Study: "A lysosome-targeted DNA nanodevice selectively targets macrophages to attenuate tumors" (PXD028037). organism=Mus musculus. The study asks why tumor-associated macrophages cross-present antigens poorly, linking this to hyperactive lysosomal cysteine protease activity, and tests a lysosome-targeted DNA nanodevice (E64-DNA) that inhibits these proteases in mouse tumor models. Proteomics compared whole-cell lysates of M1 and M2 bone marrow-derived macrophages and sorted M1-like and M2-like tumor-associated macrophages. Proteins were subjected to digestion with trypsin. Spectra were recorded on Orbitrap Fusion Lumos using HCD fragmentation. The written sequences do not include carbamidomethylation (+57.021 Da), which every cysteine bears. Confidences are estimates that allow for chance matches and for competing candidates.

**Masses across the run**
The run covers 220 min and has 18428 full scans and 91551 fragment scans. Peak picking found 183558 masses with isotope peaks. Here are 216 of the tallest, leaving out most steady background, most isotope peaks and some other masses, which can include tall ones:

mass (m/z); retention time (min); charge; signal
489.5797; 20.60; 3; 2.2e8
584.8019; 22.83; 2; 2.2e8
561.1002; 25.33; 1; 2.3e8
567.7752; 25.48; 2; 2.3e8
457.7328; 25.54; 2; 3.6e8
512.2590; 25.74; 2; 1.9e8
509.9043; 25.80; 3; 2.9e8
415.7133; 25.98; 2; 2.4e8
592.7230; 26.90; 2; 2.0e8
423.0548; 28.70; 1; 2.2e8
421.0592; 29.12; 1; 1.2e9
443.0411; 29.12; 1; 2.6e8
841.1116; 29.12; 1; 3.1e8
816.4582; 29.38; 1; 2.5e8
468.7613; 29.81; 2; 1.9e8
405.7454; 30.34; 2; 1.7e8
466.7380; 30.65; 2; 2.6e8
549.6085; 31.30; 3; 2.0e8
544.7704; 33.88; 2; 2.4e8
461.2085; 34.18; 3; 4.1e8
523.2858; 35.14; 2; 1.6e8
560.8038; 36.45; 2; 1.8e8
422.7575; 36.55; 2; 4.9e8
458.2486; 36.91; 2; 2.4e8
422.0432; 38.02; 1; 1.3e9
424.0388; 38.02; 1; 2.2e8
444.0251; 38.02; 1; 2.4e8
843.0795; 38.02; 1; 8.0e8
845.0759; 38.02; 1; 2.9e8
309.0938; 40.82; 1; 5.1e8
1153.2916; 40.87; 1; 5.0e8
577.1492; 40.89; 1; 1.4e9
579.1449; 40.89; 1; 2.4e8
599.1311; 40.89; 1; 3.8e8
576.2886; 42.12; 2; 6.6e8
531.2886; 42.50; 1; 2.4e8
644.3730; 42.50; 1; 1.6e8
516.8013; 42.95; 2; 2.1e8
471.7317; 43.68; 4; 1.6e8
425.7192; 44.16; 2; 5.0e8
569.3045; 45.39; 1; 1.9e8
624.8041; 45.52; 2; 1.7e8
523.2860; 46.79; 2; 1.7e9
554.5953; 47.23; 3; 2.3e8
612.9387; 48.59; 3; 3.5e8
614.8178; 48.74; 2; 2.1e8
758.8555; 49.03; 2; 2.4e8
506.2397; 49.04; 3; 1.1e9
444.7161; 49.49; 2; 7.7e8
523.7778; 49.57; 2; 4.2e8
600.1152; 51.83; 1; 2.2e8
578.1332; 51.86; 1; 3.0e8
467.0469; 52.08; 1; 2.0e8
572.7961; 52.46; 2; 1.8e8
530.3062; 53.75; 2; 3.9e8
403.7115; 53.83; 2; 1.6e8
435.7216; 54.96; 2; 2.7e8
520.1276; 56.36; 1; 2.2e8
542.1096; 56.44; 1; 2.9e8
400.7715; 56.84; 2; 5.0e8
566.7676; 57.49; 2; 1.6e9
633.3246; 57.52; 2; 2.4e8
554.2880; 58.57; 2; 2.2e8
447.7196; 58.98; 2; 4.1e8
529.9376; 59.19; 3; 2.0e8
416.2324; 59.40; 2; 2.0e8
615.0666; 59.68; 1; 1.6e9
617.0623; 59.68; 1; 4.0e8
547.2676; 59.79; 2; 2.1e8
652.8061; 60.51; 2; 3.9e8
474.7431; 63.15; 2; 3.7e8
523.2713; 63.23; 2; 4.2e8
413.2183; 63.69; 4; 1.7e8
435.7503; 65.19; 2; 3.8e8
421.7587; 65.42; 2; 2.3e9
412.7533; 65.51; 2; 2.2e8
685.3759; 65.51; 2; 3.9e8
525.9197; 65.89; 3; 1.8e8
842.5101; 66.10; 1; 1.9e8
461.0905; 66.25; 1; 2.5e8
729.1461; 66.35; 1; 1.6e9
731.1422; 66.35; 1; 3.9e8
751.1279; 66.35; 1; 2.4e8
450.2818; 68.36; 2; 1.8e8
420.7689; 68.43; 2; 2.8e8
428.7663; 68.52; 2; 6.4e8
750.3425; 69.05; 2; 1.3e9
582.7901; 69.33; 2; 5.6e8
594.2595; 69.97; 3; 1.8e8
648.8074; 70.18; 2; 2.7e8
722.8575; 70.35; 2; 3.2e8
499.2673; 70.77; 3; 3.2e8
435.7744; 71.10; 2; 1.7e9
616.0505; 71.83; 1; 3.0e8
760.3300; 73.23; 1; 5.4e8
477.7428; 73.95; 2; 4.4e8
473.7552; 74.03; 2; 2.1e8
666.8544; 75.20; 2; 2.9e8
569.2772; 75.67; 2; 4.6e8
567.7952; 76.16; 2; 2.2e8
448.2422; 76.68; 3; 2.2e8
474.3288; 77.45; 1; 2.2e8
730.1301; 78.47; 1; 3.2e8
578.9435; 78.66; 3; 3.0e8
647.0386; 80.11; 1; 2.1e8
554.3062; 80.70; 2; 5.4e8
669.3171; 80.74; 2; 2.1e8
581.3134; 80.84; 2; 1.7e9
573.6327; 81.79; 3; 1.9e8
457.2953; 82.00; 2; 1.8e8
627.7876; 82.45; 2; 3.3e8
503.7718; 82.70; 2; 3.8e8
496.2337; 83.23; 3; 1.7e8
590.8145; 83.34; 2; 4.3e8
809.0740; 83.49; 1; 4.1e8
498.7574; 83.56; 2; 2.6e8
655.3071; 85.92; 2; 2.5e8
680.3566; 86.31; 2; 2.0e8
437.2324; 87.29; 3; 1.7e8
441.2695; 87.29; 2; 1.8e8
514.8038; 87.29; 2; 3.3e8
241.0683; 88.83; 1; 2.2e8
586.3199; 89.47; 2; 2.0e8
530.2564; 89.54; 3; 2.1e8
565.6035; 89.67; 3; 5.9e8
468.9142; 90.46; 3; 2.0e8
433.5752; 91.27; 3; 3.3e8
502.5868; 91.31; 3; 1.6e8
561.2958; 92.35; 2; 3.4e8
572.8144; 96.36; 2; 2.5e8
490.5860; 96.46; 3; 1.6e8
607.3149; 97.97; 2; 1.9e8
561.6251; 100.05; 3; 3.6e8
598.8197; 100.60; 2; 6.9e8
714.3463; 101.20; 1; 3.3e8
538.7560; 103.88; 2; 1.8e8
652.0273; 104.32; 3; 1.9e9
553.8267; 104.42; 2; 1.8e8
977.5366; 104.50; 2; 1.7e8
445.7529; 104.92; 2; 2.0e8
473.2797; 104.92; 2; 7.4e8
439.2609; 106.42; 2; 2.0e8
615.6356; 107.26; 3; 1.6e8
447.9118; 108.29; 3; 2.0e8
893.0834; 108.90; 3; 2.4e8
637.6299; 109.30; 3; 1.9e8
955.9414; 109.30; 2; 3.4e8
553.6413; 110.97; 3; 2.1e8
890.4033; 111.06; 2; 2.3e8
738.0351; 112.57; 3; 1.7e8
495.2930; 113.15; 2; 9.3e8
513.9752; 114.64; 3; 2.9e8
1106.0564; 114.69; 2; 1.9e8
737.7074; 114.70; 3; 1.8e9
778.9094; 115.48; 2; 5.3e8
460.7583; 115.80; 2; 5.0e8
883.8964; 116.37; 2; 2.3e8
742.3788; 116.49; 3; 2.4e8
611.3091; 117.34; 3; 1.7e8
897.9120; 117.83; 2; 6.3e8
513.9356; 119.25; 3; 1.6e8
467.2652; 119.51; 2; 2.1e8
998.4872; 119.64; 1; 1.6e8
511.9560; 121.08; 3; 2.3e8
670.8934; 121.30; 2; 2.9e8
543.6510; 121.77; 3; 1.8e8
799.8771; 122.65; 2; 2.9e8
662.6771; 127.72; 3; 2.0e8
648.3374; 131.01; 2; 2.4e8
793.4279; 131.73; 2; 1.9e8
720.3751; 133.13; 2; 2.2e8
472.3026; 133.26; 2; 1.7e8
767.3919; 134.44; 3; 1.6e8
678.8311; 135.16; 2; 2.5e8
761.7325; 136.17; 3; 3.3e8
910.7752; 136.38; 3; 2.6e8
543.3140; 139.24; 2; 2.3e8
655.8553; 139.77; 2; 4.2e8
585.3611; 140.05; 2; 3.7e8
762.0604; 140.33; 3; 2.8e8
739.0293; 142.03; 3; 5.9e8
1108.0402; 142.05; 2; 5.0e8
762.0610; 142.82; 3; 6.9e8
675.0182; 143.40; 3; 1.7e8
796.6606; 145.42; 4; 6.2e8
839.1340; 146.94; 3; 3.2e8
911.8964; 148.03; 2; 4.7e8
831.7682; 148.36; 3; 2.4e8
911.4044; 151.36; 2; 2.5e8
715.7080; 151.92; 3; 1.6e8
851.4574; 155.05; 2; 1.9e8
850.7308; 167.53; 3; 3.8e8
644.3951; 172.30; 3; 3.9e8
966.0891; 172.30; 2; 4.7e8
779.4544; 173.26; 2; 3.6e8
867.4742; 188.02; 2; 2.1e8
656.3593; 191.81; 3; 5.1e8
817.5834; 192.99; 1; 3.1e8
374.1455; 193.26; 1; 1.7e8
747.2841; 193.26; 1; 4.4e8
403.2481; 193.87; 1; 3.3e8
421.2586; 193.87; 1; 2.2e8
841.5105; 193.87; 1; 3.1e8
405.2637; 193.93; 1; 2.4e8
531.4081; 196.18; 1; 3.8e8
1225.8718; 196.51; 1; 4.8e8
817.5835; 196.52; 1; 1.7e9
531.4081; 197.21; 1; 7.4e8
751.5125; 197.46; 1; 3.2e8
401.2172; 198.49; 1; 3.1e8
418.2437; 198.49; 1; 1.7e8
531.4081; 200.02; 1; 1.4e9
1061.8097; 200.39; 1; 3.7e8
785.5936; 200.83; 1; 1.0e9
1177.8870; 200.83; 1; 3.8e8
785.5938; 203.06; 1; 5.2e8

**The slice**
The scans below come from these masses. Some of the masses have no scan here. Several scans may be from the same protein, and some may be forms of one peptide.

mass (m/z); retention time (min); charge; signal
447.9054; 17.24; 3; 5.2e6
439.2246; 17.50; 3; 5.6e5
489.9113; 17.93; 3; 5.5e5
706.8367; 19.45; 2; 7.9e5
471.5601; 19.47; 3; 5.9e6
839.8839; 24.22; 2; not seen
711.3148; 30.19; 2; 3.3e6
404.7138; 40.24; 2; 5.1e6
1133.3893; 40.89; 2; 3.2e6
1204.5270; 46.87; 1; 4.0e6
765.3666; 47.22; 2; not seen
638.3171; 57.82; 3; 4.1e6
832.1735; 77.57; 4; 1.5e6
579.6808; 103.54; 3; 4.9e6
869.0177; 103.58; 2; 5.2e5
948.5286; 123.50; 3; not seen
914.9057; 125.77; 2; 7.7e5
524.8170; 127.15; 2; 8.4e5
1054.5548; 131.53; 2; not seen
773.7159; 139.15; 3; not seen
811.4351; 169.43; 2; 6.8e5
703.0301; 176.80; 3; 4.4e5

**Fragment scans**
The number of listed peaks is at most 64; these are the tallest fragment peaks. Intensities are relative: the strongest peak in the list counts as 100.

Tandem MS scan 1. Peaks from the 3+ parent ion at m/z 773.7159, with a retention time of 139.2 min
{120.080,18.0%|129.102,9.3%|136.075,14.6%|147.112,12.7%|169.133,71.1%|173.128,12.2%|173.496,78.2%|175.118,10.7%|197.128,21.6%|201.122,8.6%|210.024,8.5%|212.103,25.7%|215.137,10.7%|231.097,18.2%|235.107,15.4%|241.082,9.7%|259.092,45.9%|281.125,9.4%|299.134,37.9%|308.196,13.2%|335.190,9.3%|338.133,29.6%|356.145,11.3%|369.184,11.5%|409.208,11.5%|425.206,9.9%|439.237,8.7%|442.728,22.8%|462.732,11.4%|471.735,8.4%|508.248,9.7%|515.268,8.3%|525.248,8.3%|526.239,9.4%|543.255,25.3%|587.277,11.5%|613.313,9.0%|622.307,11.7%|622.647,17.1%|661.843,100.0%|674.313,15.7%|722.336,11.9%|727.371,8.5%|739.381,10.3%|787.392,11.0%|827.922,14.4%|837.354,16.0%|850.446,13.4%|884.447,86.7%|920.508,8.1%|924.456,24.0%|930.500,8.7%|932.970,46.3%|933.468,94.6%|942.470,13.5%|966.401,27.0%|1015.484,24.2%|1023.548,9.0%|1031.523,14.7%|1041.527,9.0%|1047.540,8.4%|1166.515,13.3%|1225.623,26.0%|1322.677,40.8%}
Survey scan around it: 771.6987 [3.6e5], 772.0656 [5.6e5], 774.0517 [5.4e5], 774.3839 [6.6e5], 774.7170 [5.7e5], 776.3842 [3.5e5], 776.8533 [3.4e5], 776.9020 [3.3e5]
Peak identities: 147.112 [y1] | 335.190 [y3] | 587.277 [y5] | 674.313 [y6] | 787.392 [y7] | 884.447 [y8] | 442.728 [y8++] | 1015.484 [y9] | 508.248 [y9++] | 1225.623 [y11] | 613.313 [y11++] | 1322.677 [y12] | 661.843 [y12++] | 932.970 [y17++] | 259.092 [b2] | 356.145 [b3] | 129.102 [y1-H2O] | 924.456 [y17-NH3++] | 241.082 [b2-H2O] | 338.133 [b3-H2O] | 231.097 [a2] | 169.133 [PV-CO internal] | 173.128 [LS-CO internal] | 197.128 [PV internal] | 201.122 [LS internal] | 212.103 [PN internal] | 281.125 [PNS-H2O internal] | 299.134 [PNS internal] | 308.196 [PPL internal] | 439.237 [PFPP internal] | 543.255 [PNSPF internal] | 120.080 [imm(F)] | 933.468 [y17++ isotope]
Likeliest peptide: EEPVPNSPFPPLMPLSHDTSK [firm]
From: Synaptojanin-1 (Synj1, Q8CHC4)

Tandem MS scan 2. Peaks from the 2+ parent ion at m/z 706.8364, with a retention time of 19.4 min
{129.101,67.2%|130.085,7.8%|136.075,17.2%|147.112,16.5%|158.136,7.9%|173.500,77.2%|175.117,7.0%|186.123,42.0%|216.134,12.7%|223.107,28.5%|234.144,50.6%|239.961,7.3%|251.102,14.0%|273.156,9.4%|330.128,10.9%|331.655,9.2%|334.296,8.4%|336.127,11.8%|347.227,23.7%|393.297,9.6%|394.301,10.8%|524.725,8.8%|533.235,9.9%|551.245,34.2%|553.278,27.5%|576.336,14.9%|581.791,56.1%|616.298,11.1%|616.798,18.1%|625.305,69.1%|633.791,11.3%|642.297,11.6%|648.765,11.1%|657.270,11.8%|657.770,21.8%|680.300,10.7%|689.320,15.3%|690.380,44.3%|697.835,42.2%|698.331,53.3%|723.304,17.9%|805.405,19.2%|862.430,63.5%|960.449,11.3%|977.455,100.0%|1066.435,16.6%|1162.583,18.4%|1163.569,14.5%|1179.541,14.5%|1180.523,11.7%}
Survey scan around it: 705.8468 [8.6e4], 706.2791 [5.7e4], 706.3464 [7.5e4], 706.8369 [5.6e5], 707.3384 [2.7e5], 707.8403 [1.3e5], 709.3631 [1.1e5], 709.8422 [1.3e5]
Peak identities: 147.112 [y1] | 234.144 [y2] | 347.227 [y3] | 576.336 [y5] | 690.380 [y6] | 805.405 [y7] | 862.430 [y8] | 977.455 [y9] | 553.278 [y10++] | 1162.583 [y11] | 581.791 [y11++] | 625.305 [y12++] | 251.102 [b2] | 551.245 [b5] | 723.304 [b7] | 1066.435 [b10] | 1179.541 [b11] | 633.791 [b12++] | 129.101 [y1-H2O] | 130.085 [y1-NH3] | 216.134 [y2-H2O] | 616.298 [y12-H2O++] | 616.798 [y12-NH3++] | 533.235 [b5-H2O] | 524.725 [b10-H2O++] | 223.107 [a2] | 697.835 [precursor-H2O++] | 698.331 [precursor-NH3++] | 186.123 [GK internal] | 273.156 [SGK internal] | 136.075 [imm(Y)]
Likeliest peptide: YSGKDGN(+0.98)NTQLSK [good]
From: Protein S100-A11 (S100a11, P50543)

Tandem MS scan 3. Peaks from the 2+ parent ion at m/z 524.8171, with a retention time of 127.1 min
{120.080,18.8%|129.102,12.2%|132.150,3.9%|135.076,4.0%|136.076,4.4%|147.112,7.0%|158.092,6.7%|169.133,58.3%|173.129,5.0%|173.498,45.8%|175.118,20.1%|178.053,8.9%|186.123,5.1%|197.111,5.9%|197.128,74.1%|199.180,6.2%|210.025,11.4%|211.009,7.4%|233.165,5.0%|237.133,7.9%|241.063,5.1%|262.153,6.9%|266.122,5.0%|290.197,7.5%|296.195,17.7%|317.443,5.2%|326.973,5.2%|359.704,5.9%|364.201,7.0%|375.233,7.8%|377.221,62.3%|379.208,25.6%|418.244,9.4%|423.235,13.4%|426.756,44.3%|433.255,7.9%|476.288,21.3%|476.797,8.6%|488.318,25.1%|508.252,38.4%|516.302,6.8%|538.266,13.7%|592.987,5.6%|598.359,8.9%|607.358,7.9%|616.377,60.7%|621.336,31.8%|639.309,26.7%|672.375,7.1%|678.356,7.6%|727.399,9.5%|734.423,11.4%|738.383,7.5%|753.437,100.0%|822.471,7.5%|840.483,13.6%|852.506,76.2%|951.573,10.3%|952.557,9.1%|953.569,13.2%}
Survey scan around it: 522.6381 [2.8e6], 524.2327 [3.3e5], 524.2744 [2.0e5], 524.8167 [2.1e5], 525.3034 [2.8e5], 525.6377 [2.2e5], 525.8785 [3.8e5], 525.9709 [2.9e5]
Peak identities: 175.118 [y1] | 262.153 [y2] | 375.233 [y3] | 488.318 [y4] | 616.377 [y5] | 753.437 [y6] | 377.221 [y6++] | 852.506 [y7] | 426.756 [y7++] | 951.573 [y8] | 476.288 [y8++] | 197.128 [b2] | 296.195 [b3] | 433.255 [b4] | 158.092 [y1-NH3] | 598.359 [y5-H2O] | 418.244 [y7-NH3++] | 169.133 [a2] | 516.302 [precursor-NH3++] | 237.133 [VH internal] | 379.208 [HQL internal]
Likeliest peptide: PVVHQLLSR [firm]
From: Glycylpeptide N-tetradecanoyltransferase 1 (Nmt1, O70310)

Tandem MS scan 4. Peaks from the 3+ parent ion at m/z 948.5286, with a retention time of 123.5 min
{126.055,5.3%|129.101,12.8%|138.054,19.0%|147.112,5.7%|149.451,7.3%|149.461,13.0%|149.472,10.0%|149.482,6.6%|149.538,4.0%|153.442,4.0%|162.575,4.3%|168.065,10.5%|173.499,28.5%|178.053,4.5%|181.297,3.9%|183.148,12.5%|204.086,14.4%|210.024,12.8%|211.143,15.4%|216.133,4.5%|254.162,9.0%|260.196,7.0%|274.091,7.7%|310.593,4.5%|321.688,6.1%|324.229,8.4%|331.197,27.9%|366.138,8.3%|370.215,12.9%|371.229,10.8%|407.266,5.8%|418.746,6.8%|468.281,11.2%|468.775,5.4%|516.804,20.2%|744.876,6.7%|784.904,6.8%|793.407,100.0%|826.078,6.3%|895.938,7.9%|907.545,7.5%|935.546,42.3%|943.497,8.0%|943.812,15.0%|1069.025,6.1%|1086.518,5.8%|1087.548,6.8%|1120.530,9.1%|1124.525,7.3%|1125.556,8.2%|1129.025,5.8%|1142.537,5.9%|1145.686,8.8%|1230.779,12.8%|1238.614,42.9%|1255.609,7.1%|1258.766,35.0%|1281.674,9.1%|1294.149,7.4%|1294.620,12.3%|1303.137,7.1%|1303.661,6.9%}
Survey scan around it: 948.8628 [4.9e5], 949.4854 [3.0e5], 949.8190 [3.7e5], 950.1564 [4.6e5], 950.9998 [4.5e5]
Peak identities: 147.112 [y1] | 331.197 [y3] | 744.876 [y16++] | 793.407 [y17++] | 254.162 [b2] | 321.688 [b6++] | 370.215 [b7++] | 418.746 [b8++] | 935.546 [b9] | 468.281 [b9++] | 516.804 [b10++] | 1145.686 [b11] | 1258.766 [b12] | 129.101 [y1-H2O] | 216.133 [y2-H2O] | 784.904 [y17-NH3++] | 907.545 [a9] | 1230.779 [a12] | 183.148 [PL-CO internal] | 211.143 [PL internal] | 324.229 [PLL internal] | 407.266 [PVPL internal]
Likeliest peptide: RPPPPPPPVPLLPPGTTSSAGPSTTLPSK [good]
From: Synaptojanin-1 (Synj1, Q8CHC4)

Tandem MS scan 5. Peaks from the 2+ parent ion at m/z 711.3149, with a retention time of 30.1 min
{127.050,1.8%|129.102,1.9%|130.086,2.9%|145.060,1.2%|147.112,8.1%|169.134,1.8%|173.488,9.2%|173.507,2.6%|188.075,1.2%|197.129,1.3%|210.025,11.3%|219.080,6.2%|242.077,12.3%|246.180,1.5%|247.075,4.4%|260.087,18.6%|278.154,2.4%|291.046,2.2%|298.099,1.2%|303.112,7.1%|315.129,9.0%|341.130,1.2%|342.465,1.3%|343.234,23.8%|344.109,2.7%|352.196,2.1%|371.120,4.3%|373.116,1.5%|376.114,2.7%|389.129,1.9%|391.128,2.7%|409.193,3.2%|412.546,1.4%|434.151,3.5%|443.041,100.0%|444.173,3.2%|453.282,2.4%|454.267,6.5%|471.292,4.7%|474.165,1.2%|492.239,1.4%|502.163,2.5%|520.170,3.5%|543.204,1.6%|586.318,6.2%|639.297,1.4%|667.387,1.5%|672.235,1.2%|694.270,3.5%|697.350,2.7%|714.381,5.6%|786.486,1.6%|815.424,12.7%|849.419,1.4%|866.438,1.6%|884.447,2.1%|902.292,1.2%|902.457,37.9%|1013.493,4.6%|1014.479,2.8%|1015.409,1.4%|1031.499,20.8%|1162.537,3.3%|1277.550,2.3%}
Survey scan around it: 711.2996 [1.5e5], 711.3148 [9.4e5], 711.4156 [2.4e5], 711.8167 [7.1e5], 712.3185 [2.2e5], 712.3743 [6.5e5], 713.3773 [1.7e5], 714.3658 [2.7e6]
Peak identities: 147.112 [y1] | 246.180 [y2] | 343.234 [y3] | 471.292 [y4] | 586.318 [y5] | 714.381 [y6] | 815.424 [y7] | 902.457 [y8] | 1031.499 [y9] | 1162.537 [y10] | 145.060 [b2] | 260.087 [b3] | 391.128 [b4] | 520.170 [b5] | 129.102 [y1-H2O] | 130.086 [y1-NH3] | 453.282 [y4-H2O] | 454.267 [y4-NH3] | 697.350 [y6-NH3] | 884.447 [y8-H2O] | 1013.493 [y9-H2O] | 1014.479 [y9-NH3] | 127.050 [b2-H2O] | 242.077 [b3-H2O] | 373.116 [b4-H2O] | 502.163 [b5-H2O] | 169.134 [PV-CO internal] | 197.129 [PV internal] | 219.080 [DM-CO internal] | 247.075 [DM internal] | 376.114 [DME internal]
Likeliest peptide: GSDMESTQDQPVK [firm]
From: Glycylpeptide N-tetradecanoyltransferase 1 (Nmt1, O70310)

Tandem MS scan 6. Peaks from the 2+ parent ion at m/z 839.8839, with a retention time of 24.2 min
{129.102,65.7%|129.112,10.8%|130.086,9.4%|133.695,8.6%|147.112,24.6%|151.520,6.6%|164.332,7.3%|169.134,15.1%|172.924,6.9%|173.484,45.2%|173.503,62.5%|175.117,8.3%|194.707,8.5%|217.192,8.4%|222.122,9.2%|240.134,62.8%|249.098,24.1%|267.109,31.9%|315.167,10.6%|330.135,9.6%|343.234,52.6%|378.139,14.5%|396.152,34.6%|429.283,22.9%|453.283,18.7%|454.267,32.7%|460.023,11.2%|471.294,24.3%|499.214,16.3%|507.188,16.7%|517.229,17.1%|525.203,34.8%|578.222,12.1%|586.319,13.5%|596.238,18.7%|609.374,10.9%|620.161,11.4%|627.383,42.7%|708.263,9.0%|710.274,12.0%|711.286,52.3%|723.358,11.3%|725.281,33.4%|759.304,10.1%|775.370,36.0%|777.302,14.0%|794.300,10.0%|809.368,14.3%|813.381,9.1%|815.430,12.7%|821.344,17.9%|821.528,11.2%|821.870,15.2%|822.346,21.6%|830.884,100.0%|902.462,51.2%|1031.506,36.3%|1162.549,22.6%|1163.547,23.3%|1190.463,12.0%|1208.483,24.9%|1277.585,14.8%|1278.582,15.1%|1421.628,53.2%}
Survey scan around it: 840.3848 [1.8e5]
Compared with scan 5, the neutral mass is about 257.14 Da heavier. Recurring here: scan 5's y1, y3, y4, y5, y7, y8, y9 and y10. Shifted by that mass: that scan's b3 to 517.229 (b5 here), b5 to 777.302 (b7 here).
Peak identities: 147.112 [y1] | 343.234 [y3] | 471.294 [y4] | 586.319 [y5] | 815.430 [y7] | 902.462 [y8] | 1031.506 [y9] | 1162.549 [y10] | 1277.585 [y11] | 1421.628 [y13] | 775.370 [y14++] | 315.167 [b3] | 517.229 [b5] | 777.302 [b7] | 1208.483 [b11] | 129.102 [y1-H2O] | 130.086 [y1-NH3] | 453.283 [y4-H2O] | 454.267 [y4-NH3] | 240.134 [b2-H2O] | 499.214 [b5-H2O] | 759.304 [b7-H2O] | 1190.463 [b11-H2O] | 596.238 [b11-NH3++] | 830.884 [precursor-H2O++] | 1163.547 [y10 isotope] | 1278.582 [y11 isotope]
Likeliest peptide: EKGSDMESTQDQPVK [firm]
From: Glycylpeptide N-tetradecanoyltransferase 1 (Nmt1, O70310)

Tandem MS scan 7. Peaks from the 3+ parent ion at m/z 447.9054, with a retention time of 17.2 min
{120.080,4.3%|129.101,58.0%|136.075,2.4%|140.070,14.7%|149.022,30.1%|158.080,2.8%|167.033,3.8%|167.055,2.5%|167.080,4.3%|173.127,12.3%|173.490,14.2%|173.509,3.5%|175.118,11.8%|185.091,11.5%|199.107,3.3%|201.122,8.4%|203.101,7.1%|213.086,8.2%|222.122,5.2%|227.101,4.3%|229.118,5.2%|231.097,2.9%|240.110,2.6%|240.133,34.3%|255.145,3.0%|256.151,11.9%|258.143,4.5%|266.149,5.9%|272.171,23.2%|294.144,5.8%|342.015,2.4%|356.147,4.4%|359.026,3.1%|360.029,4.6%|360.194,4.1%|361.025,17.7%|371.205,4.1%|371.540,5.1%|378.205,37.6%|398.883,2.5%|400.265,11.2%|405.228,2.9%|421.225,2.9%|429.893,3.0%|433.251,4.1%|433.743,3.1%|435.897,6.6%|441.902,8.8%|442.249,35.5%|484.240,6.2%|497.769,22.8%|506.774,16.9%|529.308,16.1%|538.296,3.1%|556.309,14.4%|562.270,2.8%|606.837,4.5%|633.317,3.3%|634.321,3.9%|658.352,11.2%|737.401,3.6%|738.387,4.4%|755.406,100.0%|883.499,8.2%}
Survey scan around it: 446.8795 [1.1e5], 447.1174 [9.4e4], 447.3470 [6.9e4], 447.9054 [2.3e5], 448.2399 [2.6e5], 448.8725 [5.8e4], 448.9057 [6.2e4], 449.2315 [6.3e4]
Peak identities: 175.118 [y1] | 272.171 [y2] | 400.265 [y3] | 529.308 [y4] | 658.352 [y5] | 755.406 [y6] | 378.205 [y6++] | 883.499 [y7] | 442.249 [y7++] | 506.774 [y8++] | 556.309 [y9++] | 371.205 [y9+++] | 606.837 [y10++] | 231.097 [b2] | 255.145 [y2-NH3] | 256.151 [y4-H2O++] | 737.401 [y6-H2O] | 433.251 [y7-H2O++] | 433.743 [y7-NH3++] | 497.769 [y8-H2O++] | 213.086 [b2-H2O] | 203.101 [a2] | 441.902 [precursor-H2O+++] | 173.127 [TV-CO internal] | 199.107 [PE-CO internal] | 201.122 [TV internal] | 227.101 [PE internal] | 229.118 [VE internal] | 240.133 [EK-H2O internal] | 258.143 [EK internal] | 356.147 [PEE internal] | 484.240 [EKPE internal] | 371.540 [y9+++ isotope]
Likeliest peptide: ETVEKPEEKPR [firm]
From: Protein PRRC2C (Prrc2c, Q3TLH4)

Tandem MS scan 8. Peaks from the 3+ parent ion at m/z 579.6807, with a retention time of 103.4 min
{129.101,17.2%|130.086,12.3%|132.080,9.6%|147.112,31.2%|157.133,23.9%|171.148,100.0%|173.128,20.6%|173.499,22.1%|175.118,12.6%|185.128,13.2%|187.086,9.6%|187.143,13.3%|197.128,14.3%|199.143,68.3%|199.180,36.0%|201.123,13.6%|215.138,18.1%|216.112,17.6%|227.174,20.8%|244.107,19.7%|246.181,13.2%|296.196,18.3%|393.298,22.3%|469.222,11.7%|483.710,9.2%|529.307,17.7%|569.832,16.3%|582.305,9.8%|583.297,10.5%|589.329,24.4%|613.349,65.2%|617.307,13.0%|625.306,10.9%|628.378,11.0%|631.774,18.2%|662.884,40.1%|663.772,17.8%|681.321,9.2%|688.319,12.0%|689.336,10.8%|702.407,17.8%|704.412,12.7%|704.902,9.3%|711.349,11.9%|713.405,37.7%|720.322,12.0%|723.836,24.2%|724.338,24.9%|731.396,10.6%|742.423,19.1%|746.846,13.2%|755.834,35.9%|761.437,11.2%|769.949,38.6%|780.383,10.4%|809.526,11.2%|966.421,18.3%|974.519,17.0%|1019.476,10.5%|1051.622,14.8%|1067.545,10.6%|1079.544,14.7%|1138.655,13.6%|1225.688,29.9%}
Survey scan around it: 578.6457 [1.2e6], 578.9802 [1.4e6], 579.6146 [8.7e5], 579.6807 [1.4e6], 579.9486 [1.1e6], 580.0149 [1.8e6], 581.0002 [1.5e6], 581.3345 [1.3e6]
Peak identities: 147.112 [y1] | 246.181 [y2] | 809.526 [y7] | 1051.622 [y10] | 1138.655 [y11] | 569.832 [y11++] | 1225.688 [y12] | 613.349 [y12++] | 662.884 [y13++] | 713.405 [y14++] | 769.949 [y15++] | 199.143 [b2] | 129.101 [y1-H2O] | 130.086 [y1-NH3] | 761.437 [y15-NH3++] | 171.148 [a2] | 173.128 [TV-CO internal] | 187.143 [LT-CO internal] | 197.128 [LT-H2O internal] | 201.123 [TV internal] | 215.138 [LT internal]
Likeliest peptide: VVLTVSSGGQHTVLLVK [firm]
From: Regulator of chromosome condensation (Rcc1, Q8VE37)
Probably mixed in: ILALCM(+15.99)GNHELYMR [z=3] - 175.118 [y1] | 227.174 [b2] | 469.222 [y3] | 582.305 [y4] | 711.349 [y5] | 1019.476 [y8]

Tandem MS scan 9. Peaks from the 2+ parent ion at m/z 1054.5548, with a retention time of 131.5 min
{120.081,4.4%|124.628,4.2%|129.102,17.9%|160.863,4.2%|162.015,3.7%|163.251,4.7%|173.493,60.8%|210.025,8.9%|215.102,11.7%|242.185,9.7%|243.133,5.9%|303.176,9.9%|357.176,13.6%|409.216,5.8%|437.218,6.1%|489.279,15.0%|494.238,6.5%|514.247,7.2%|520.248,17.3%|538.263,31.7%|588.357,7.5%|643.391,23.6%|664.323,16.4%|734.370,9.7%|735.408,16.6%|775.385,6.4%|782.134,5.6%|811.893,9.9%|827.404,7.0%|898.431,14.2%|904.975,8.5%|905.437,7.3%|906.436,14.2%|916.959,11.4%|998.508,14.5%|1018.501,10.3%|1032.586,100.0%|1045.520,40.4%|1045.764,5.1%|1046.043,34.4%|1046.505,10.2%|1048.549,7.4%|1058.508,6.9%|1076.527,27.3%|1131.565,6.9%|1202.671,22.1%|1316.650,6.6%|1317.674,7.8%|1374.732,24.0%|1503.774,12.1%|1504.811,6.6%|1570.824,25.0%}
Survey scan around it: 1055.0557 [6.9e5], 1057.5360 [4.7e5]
Peak identities: 303.176 [y3] | 489.279 [y5] | 588.357 [y6] | 735.408 [y7] | 1032.586 [y10] | 1202.671 [y12] | 1374.732 [y14] | 1503.774 [y15] | 898.431 [y17++] | 242.185 [b2] | 734.370 [b6] | 906.436 [b8] | 1076.527 [b10] | 1058.508 [b10-H2O] | 1046.043 [precursor-NH3++] | 120.081 [imm(F)]
Likeliest peptide: IKAEYEGDGIPTVFVSVAGR [firm]
From: Bifunctional phosphoribosylaminoimidazole carboxylase/phosphoribosylaminoimidazole succinocarboxamide synthetase (Paics, Q9DCL9)

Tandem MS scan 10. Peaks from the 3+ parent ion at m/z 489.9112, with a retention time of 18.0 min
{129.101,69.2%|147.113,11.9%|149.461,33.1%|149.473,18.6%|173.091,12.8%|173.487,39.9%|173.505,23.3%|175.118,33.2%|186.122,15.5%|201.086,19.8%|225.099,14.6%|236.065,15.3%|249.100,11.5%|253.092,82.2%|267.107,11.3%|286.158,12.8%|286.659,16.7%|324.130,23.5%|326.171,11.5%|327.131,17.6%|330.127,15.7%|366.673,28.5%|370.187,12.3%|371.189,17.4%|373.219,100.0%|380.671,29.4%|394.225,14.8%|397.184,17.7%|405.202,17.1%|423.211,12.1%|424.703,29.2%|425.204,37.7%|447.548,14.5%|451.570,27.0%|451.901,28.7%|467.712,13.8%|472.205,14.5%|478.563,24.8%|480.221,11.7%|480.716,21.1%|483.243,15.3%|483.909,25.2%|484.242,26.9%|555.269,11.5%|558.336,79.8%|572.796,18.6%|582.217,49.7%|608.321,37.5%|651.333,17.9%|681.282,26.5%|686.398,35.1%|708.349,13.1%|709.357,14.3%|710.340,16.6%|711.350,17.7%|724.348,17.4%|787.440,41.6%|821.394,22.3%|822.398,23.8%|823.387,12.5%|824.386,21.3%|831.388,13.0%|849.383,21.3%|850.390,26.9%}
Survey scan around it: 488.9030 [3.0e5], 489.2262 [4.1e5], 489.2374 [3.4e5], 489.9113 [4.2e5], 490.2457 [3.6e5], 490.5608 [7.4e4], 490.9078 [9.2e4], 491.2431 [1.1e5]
Peak identities: 175.118 [y1] | 373.219 [y3] | 558.336 [y5] | 686.398 [y6] | 787.440 [y7] | 394.225 [y7++] | 572.796 [y10++] | 608.321 [y11++] | 451.570 [y12+++] | 253.092 [b2] | 324.130 [b3] | 582.217 [b5] | 681.282 [b6] | 225.099 [a2] | 483.909 [precursor-H2O+++] | 330.127 [AEE internal] | 451.901 [y12+++ isotope] | 484.242 [precursor-H2O+++ isotope]
Likeliest peptide: DHAEEVTQGKPTR [firm]
From: Mediator of DNA damage checkpoint protein 1 (Mdc1, Q5PSV9)

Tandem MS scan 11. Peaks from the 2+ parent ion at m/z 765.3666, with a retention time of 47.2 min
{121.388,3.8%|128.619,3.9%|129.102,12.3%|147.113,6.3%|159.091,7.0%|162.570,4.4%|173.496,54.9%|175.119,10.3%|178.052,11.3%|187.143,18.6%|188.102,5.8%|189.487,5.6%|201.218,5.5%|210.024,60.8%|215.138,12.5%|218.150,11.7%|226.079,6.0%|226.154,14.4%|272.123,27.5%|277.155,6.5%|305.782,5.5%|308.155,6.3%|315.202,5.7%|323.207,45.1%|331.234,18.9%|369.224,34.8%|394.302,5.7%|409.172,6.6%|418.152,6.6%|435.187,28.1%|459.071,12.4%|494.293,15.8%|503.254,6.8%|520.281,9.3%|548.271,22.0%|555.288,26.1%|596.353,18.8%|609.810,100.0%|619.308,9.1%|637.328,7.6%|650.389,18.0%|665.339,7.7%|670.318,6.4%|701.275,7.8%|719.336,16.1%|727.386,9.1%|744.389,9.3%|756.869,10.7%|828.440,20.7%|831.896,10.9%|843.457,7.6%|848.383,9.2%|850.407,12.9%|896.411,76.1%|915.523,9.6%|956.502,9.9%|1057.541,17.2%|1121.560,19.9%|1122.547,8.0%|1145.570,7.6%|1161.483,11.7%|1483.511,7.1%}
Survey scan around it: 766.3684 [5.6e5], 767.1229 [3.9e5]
Peak identities: 175.119 [y1] | 369.224 [y3] | 555.288 [y5] | 670.318 [y6] | 896.411 [y8] | 1121.560 [y10] | 609.810 [y11++] | 409.172 [b4] | 323.207 [PPK internal]
Likeliest peptide: (-17.03)-QAEPPKPEDGEPPR [firm]
From: Protein PRRC2C (Prrc2c, Q3TLH4)

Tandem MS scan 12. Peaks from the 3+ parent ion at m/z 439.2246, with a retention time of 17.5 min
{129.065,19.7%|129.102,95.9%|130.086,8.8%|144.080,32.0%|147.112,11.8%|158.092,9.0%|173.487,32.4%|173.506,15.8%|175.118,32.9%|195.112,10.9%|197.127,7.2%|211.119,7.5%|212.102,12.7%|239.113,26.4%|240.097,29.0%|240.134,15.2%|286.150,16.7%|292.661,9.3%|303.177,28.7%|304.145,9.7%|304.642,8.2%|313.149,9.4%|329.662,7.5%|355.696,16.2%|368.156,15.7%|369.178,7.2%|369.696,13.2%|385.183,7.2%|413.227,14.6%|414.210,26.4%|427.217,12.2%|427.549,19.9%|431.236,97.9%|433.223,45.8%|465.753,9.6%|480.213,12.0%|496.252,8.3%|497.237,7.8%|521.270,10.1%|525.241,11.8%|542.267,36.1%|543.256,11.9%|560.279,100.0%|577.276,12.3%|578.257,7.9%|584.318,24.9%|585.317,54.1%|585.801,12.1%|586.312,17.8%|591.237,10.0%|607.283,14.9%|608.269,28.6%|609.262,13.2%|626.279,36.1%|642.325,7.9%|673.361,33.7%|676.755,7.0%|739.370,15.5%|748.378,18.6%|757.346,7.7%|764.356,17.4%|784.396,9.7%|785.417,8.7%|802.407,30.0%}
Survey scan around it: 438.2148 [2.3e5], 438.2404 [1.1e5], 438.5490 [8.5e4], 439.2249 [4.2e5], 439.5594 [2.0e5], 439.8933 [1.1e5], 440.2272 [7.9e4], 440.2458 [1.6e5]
Peak identities: 175.118 [y1] | 303.177 [y2] | 431.236 [y3] | 560.279 [y4] | 673.361 [y5] | 802.407 [y6] | 465.753 [y7++] | 158.092 [y1-NH3] | 286.150 [y2-NH3] | 413.227 [y3-H2O] | 414.210 [y3-NH3] | 542.267 [y4-H2O] | 543.256 [y4-NH3] | 784.396 [y6-H2O] | 521.270 [y8-H2O++] | 239.113 [b2-H2O] | 240.097 [b2-NH3] | 368.156 [b3-H2O] | 496.252 [b4-H2O] | 497.237 [b4-NH3] | 626.279 [b5-NH3] | 313.149 [b5-H2O++] | 369.696 [b6-H2O++] | 433.223 [precursor-H2O+++]
Likeliest peptide: QQEKELEQQR [firm]
From: Protein PRRC2C (Prrc2c, Q3TLH4)

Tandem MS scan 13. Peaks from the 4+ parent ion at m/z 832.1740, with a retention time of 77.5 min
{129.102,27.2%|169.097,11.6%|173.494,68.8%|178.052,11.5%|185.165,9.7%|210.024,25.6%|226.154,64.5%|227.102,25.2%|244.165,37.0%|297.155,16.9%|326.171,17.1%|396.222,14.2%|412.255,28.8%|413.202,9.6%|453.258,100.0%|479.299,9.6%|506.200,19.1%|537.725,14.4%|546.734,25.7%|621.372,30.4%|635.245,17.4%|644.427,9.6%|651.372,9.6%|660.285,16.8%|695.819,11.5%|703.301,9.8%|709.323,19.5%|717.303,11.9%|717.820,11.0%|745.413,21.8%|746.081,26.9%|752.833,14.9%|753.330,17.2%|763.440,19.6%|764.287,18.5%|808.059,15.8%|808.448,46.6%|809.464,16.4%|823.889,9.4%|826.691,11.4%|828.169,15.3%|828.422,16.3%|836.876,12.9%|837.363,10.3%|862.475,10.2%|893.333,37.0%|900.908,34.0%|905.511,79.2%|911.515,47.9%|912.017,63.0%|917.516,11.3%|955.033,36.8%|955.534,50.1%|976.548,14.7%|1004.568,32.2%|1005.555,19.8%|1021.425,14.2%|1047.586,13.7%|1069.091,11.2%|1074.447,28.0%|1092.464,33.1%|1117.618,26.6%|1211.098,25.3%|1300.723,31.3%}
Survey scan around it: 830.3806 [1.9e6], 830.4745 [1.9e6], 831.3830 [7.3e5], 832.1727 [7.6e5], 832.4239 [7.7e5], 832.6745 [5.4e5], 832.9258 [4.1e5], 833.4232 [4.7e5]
Peak identities: 244.165 [y2] | 412.255 [y4] | 808.448 [y8] | 905.511 [y9] | 453.258 [y9++] | 976.548 [y10] | 1047.586 [y11] | 1300.723 [y14] | 763.440 [y16++] | 911.515 [y19++] | 955.033 [y20++] | 1004.568 [y21++] | 1069.091 [y22++] | 1117.618 [y23++] | 745.413 [y23+++] | 506.200 [b4] | 635.245 [b5] | 764.287 [b6] | 893.333 [b7] | 1021.425 [b8] | 1092.464 [b9] | 546.734 [b9++] | 709.323 [b12++] | 752.833 [b13++] | 836.876 [b15++] | 900.908 [b16++] | 1211.098 [b23++] | 129.102 [y1-H2O] | 226.154 [y2-H2O] | 396.222 [y8-NH3++] | 1074.447 [b9-H2O] | 537.725 [b9-H2O++] | 169.097 [AP internal] | 227.102 [PE internal] | 297.155 [PAQ internal] | 326.171 [PEV internal] | 413.202 [PEVS internal] | 479.299 [PKPGV internal] | 753.330 [b13++ isotope] | 912.017 [y19++ isotope] | 955.534 [y20++ isotope]
Likeliest peptide: (-17.03)-QEQHEEEKAPEVSPAQPKPGVAAPPEVAPAPK [firm]
From: Protein PRRC2C (Prrc2c, Q3TLH4)

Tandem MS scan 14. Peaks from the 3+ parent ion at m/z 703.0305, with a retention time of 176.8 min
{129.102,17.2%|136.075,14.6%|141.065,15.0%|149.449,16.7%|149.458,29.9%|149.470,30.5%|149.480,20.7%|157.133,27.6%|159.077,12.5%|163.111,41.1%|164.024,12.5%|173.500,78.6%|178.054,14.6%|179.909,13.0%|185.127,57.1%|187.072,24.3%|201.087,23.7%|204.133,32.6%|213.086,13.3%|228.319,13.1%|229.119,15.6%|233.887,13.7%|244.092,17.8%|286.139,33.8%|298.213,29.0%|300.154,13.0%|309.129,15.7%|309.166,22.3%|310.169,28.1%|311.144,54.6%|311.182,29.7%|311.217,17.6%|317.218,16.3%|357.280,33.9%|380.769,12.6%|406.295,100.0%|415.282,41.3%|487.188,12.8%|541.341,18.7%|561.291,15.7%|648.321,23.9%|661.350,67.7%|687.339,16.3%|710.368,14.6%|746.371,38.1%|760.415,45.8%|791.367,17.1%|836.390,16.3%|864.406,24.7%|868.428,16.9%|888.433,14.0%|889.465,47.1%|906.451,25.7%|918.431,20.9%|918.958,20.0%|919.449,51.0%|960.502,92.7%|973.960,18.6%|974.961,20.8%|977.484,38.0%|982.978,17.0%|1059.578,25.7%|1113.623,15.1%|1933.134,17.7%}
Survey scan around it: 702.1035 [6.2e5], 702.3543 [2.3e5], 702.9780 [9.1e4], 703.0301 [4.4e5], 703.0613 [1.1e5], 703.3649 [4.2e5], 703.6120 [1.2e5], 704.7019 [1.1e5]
Peak identities: 204.133 [y2] | 317.218 [y3] | 661.350 [y6] | 760.415 [y7] | 889.465 [y8] | 960.502 [y9] | 1059.578 [y10] | 185.127 [b2] | 298.213 [b3] | 906.451 [b9] | 977.484 [b10] | 129.102 [y1-H2O] | 888.433 [b9-H2O] | 157.133 [a2] | 244.092 [GGE internal] | 300.154 [VAE internal] | 136.075 [imm(Y)]
Likeliest peptide: ALIYGGEMAAAVAEVSEQLGK [firm]
From: Long-chain fatty acid transport protein 1 (Slc27a1, Q60714)

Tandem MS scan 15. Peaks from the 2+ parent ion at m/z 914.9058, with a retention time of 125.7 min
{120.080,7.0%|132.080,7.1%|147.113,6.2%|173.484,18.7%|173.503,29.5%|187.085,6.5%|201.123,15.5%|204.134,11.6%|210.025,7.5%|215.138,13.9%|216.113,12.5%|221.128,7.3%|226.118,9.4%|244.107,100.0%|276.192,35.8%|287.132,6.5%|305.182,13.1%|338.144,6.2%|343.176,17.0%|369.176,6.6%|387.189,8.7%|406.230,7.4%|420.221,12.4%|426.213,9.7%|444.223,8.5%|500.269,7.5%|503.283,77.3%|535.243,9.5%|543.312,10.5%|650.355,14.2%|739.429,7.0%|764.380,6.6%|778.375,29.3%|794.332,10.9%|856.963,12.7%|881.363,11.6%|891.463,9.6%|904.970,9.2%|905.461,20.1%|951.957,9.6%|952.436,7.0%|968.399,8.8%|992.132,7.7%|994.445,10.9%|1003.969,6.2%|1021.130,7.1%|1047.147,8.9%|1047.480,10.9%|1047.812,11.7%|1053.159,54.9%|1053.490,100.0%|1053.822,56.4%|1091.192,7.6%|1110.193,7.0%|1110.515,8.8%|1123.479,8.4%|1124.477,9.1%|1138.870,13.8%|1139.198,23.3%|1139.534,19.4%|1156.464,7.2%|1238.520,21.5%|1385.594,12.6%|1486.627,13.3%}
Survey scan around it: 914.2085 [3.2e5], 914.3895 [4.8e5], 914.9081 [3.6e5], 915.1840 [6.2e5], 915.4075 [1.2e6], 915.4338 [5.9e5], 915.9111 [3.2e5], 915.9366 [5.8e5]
Peak identities: 147.113 [y1] | 204.134 [y2] | 305.182 [y3] | 406.230 [y4] | 503.283 [y5] | 650.355 [y6] | 994.445 [y9] | 1123.479 [y10] | 1238.520 [y11] | 1385.594 [y12] | 1486.627 [y13] | 244.107 [b2] | 343.176 [b3] | 444.223 [b4] | 426.213 [b4-H2O] | 216.113 [a2] | 120.080 [imm(F)] | 1124.477 [y10 isotope]
Likeliest peptide: GWVTFDEDDNFPTTGK [firm]
From: Synaptojanin-1 (Synj1, Q8CHC4)

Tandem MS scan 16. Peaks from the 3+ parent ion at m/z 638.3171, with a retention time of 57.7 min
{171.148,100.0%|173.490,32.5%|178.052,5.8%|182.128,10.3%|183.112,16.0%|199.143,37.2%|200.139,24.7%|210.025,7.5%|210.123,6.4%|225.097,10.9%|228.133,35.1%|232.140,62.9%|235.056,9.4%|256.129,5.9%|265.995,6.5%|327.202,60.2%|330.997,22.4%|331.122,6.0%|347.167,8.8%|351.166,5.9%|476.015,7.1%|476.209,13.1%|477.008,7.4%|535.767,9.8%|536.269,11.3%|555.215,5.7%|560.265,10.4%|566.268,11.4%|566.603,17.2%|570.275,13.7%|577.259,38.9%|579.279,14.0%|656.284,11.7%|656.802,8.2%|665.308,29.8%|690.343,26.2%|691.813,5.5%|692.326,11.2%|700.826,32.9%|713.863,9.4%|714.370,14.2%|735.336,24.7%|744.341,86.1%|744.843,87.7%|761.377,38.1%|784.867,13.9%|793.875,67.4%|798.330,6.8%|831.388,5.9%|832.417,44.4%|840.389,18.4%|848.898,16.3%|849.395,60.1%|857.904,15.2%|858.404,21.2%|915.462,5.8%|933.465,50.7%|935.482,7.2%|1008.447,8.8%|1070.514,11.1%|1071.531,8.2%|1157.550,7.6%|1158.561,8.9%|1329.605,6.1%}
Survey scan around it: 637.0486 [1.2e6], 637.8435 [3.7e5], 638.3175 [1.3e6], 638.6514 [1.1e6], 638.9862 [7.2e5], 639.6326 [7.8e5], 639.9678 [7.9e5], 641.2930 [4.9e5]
Peak identities: 232.140 [y2] | 347.167 [y3] | 476.209 [y4] | 577.259 [y5] | 690.343 [y6] | 761.377 [y7] | 832.417 [y8] | 933.465 [y9] | 1070.514 [y10] | 535.767 [y10++] | 1157.550 [y11] | 579.279 [y11++] | 1329.605 [y13] | 665.308 [y13++] | 700.826 [y14++] | 744.341 [y15++] | 793.875 [y16++] | 857.904 [y17++] | 199.143 [b2] | 327.202 [b3] | 915.462 [y9-H2O] | 570.275 [y11-H2O++] | 656.802 [y13-NH3++] | 691.813 [y14-H2O++] | 735.336 [y15-H2O++] | 784.867 [y16-H2O++] | 848.898 [y17-H2O++] | 849.395 [y17-NH3++] | 171.148 [a2] | 200.139 [VQ-CO internal] | 225.097 [SH internal] | 228.133 [VQ internal] | 536.269 [y10++ isotope] | 744.843 [y15++ isotope] | 858.404 [y17++ isotope] | 1158.561 [y11 isotope]
Likeliest peptide: VVQVSAGDSHTAALTEDGR [firm]
From: Regulator of chromosome condensation (Rcc1, Q8VE37)

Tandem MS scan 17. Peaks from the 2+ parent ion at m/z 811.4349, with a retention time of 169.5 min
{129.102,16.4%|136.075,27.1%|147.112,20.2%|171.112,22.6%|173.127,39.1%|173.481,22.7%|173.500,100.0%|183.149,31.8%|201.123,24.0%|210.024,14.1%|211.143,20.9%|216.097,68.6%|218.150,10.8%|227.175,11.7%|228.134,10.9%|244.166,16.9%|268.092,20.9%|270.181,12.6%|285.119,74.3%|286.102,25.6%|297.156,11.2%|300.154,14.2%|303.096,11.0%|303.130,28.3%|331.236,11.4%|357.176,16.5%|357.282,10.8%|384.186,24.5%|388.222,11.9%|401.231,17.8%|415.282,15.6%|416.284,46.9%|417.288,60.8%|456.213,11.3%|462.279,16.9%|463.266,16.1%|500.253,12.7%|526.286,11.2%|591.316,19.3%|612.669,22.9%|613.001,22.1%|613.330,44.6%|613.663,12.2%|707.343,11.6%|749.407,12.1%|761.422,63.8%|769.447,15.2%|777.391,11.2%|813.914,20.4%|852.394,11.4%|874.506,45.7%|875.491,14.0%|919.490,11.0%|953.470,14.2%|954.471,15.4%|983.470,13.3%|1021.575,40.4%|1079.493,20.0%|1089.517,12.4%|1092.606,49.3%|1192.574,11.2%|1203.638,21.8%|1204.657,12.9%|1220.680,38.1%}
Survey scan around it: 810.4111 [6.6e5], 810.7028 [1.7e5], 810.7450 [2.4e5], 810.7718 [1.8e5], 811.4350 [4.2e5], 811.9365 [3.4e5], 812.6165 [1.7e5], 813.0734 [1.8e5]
Peak identities: 147.112 [y1] | 218.150 [y2] | 331.236 [y3] | 462.279 [y4] | 591.316 [y5] | 761.422 [y7] | 874.506 [y8] | 1021.575 [y9] | 1092.606 [y10] | 1220.680 [y11] | 216.097 [b2] | 303.130 [b3] | 129.102 [y1-H2O] | 201.123 [y2-NH3] | 1203.638 [y11-NH3] | 285.119 [b3-H2O] | 286.102 [b3-NH3] | 384.186 [b4-H2O] | 300.154 [GLE internal]
Likeliest peptide: TNSVQAFLGLEMLAK [firm]
From: Synaptojanin-1 (Synj1, Q8CHC4)

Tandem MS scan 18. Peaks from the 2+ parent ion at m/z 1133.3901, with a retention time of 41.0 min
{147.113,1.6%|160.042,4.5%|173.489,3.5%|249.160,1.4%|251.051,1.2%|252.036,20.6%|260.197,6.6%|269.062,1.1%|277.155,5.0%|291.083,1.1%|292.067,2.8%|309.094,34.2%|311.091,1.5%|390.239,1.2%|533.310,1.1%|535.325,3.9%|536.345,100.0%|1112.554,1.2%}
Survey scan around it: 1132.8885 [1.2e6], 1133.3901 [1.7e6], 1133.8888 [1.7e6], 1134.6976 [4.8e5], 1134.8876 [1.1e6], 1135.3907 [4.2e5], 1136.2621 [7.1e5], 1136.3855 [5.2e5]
Peak identities: no ion series assigned
Likeliest peptide: no confident match

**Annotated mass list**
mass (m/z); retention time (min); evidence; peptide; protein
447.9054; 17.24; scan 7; ETVEKPEEKPR; Prrc2c
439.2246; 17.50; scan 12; QQEKELEQQR; Prrc2c
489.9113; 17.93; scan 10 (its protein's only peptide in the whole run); DHAEEVTQGKPTR; Mdc1 (rests on one peptide)
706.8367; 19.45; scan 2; YSGKDGN(+0.98)NTQLSK; S100a11
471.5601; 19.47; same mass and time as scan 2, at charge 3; YSGKDGN(+0.98)NTQLSK; S100a11
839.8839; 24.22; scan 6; EKGSDMESTQDQPVK; Nmt1
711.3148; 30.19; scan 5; GSDMESTQDQPVK; Nmt1
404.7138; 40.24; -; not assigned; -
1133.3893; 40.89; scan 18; not assigned; -
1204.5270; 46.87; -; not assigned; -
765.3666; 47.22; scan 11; (-17.03)-QAEPPKPEDGEPPR; Prrc2c
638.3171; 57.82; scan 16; VVQVSAGDSHTAALTEDGR; Rcc1
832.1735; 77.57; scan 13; (-17.03)-QEQHEEEKAPEVSPAQPKPGVAAPPEVAPAPK; Prrc2c
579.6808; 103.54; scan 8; VVLTVSSGGQHTVLLVK; Rcc1
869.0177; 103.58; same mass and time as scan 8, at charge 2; VVLTVSSGGQHTVLLVK; Rcc1
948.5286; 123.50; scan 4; RPPPPPPPVPLLPPGTTSSAGPSTTLPSK; Synj1
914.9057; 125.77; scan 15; GWVTFDEDDNFPTTGK; Synj1
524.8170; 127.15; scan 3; PVVHQLLSR; Nmt1
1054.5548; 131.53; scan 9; IKAEYEGDGIPTVFVSVAGR; Paics
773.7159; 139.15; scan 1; EEPVPNSPFPPLMPLSHDTSK; Synj1
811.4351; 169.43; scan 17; TNSVQAFLGLEMLAK; Synj1
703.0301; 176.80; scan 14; ALIYGGEMAAAVAEVSEQLGK; Slc27a1

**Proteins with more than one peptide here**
- Scans 1, 4, 15 and 17: 4 peptides of Synaptojanin-1 (Synj1, Q8CHC4). These scans cover residues 390-404, 1439-1459, 1486-1501 and 1536-1564 of its 1574 residues.
- Scans 3, 5 and 6: 3 peptides of Glycylpeptide N-tetradecanoyltransferase 1 (Nmt1, O70310). These scans cover residues 66-80 and 347-355 of its 496 residues.
- Scans 7, 11, 12 and 13: 4 peptides of Protein PRRC2C (Prrc2c, Q3TLH4). These scans cover residues 90-121, 541-550, 933-943 and 1352-1365 of its 2846 residues.
- Scans 8 and 16: 2 peptides of Regulator of chromosome condensation (Rcc1, Q8VE37). These scans cover residues 121-139 and 400-416 of its 421 residues.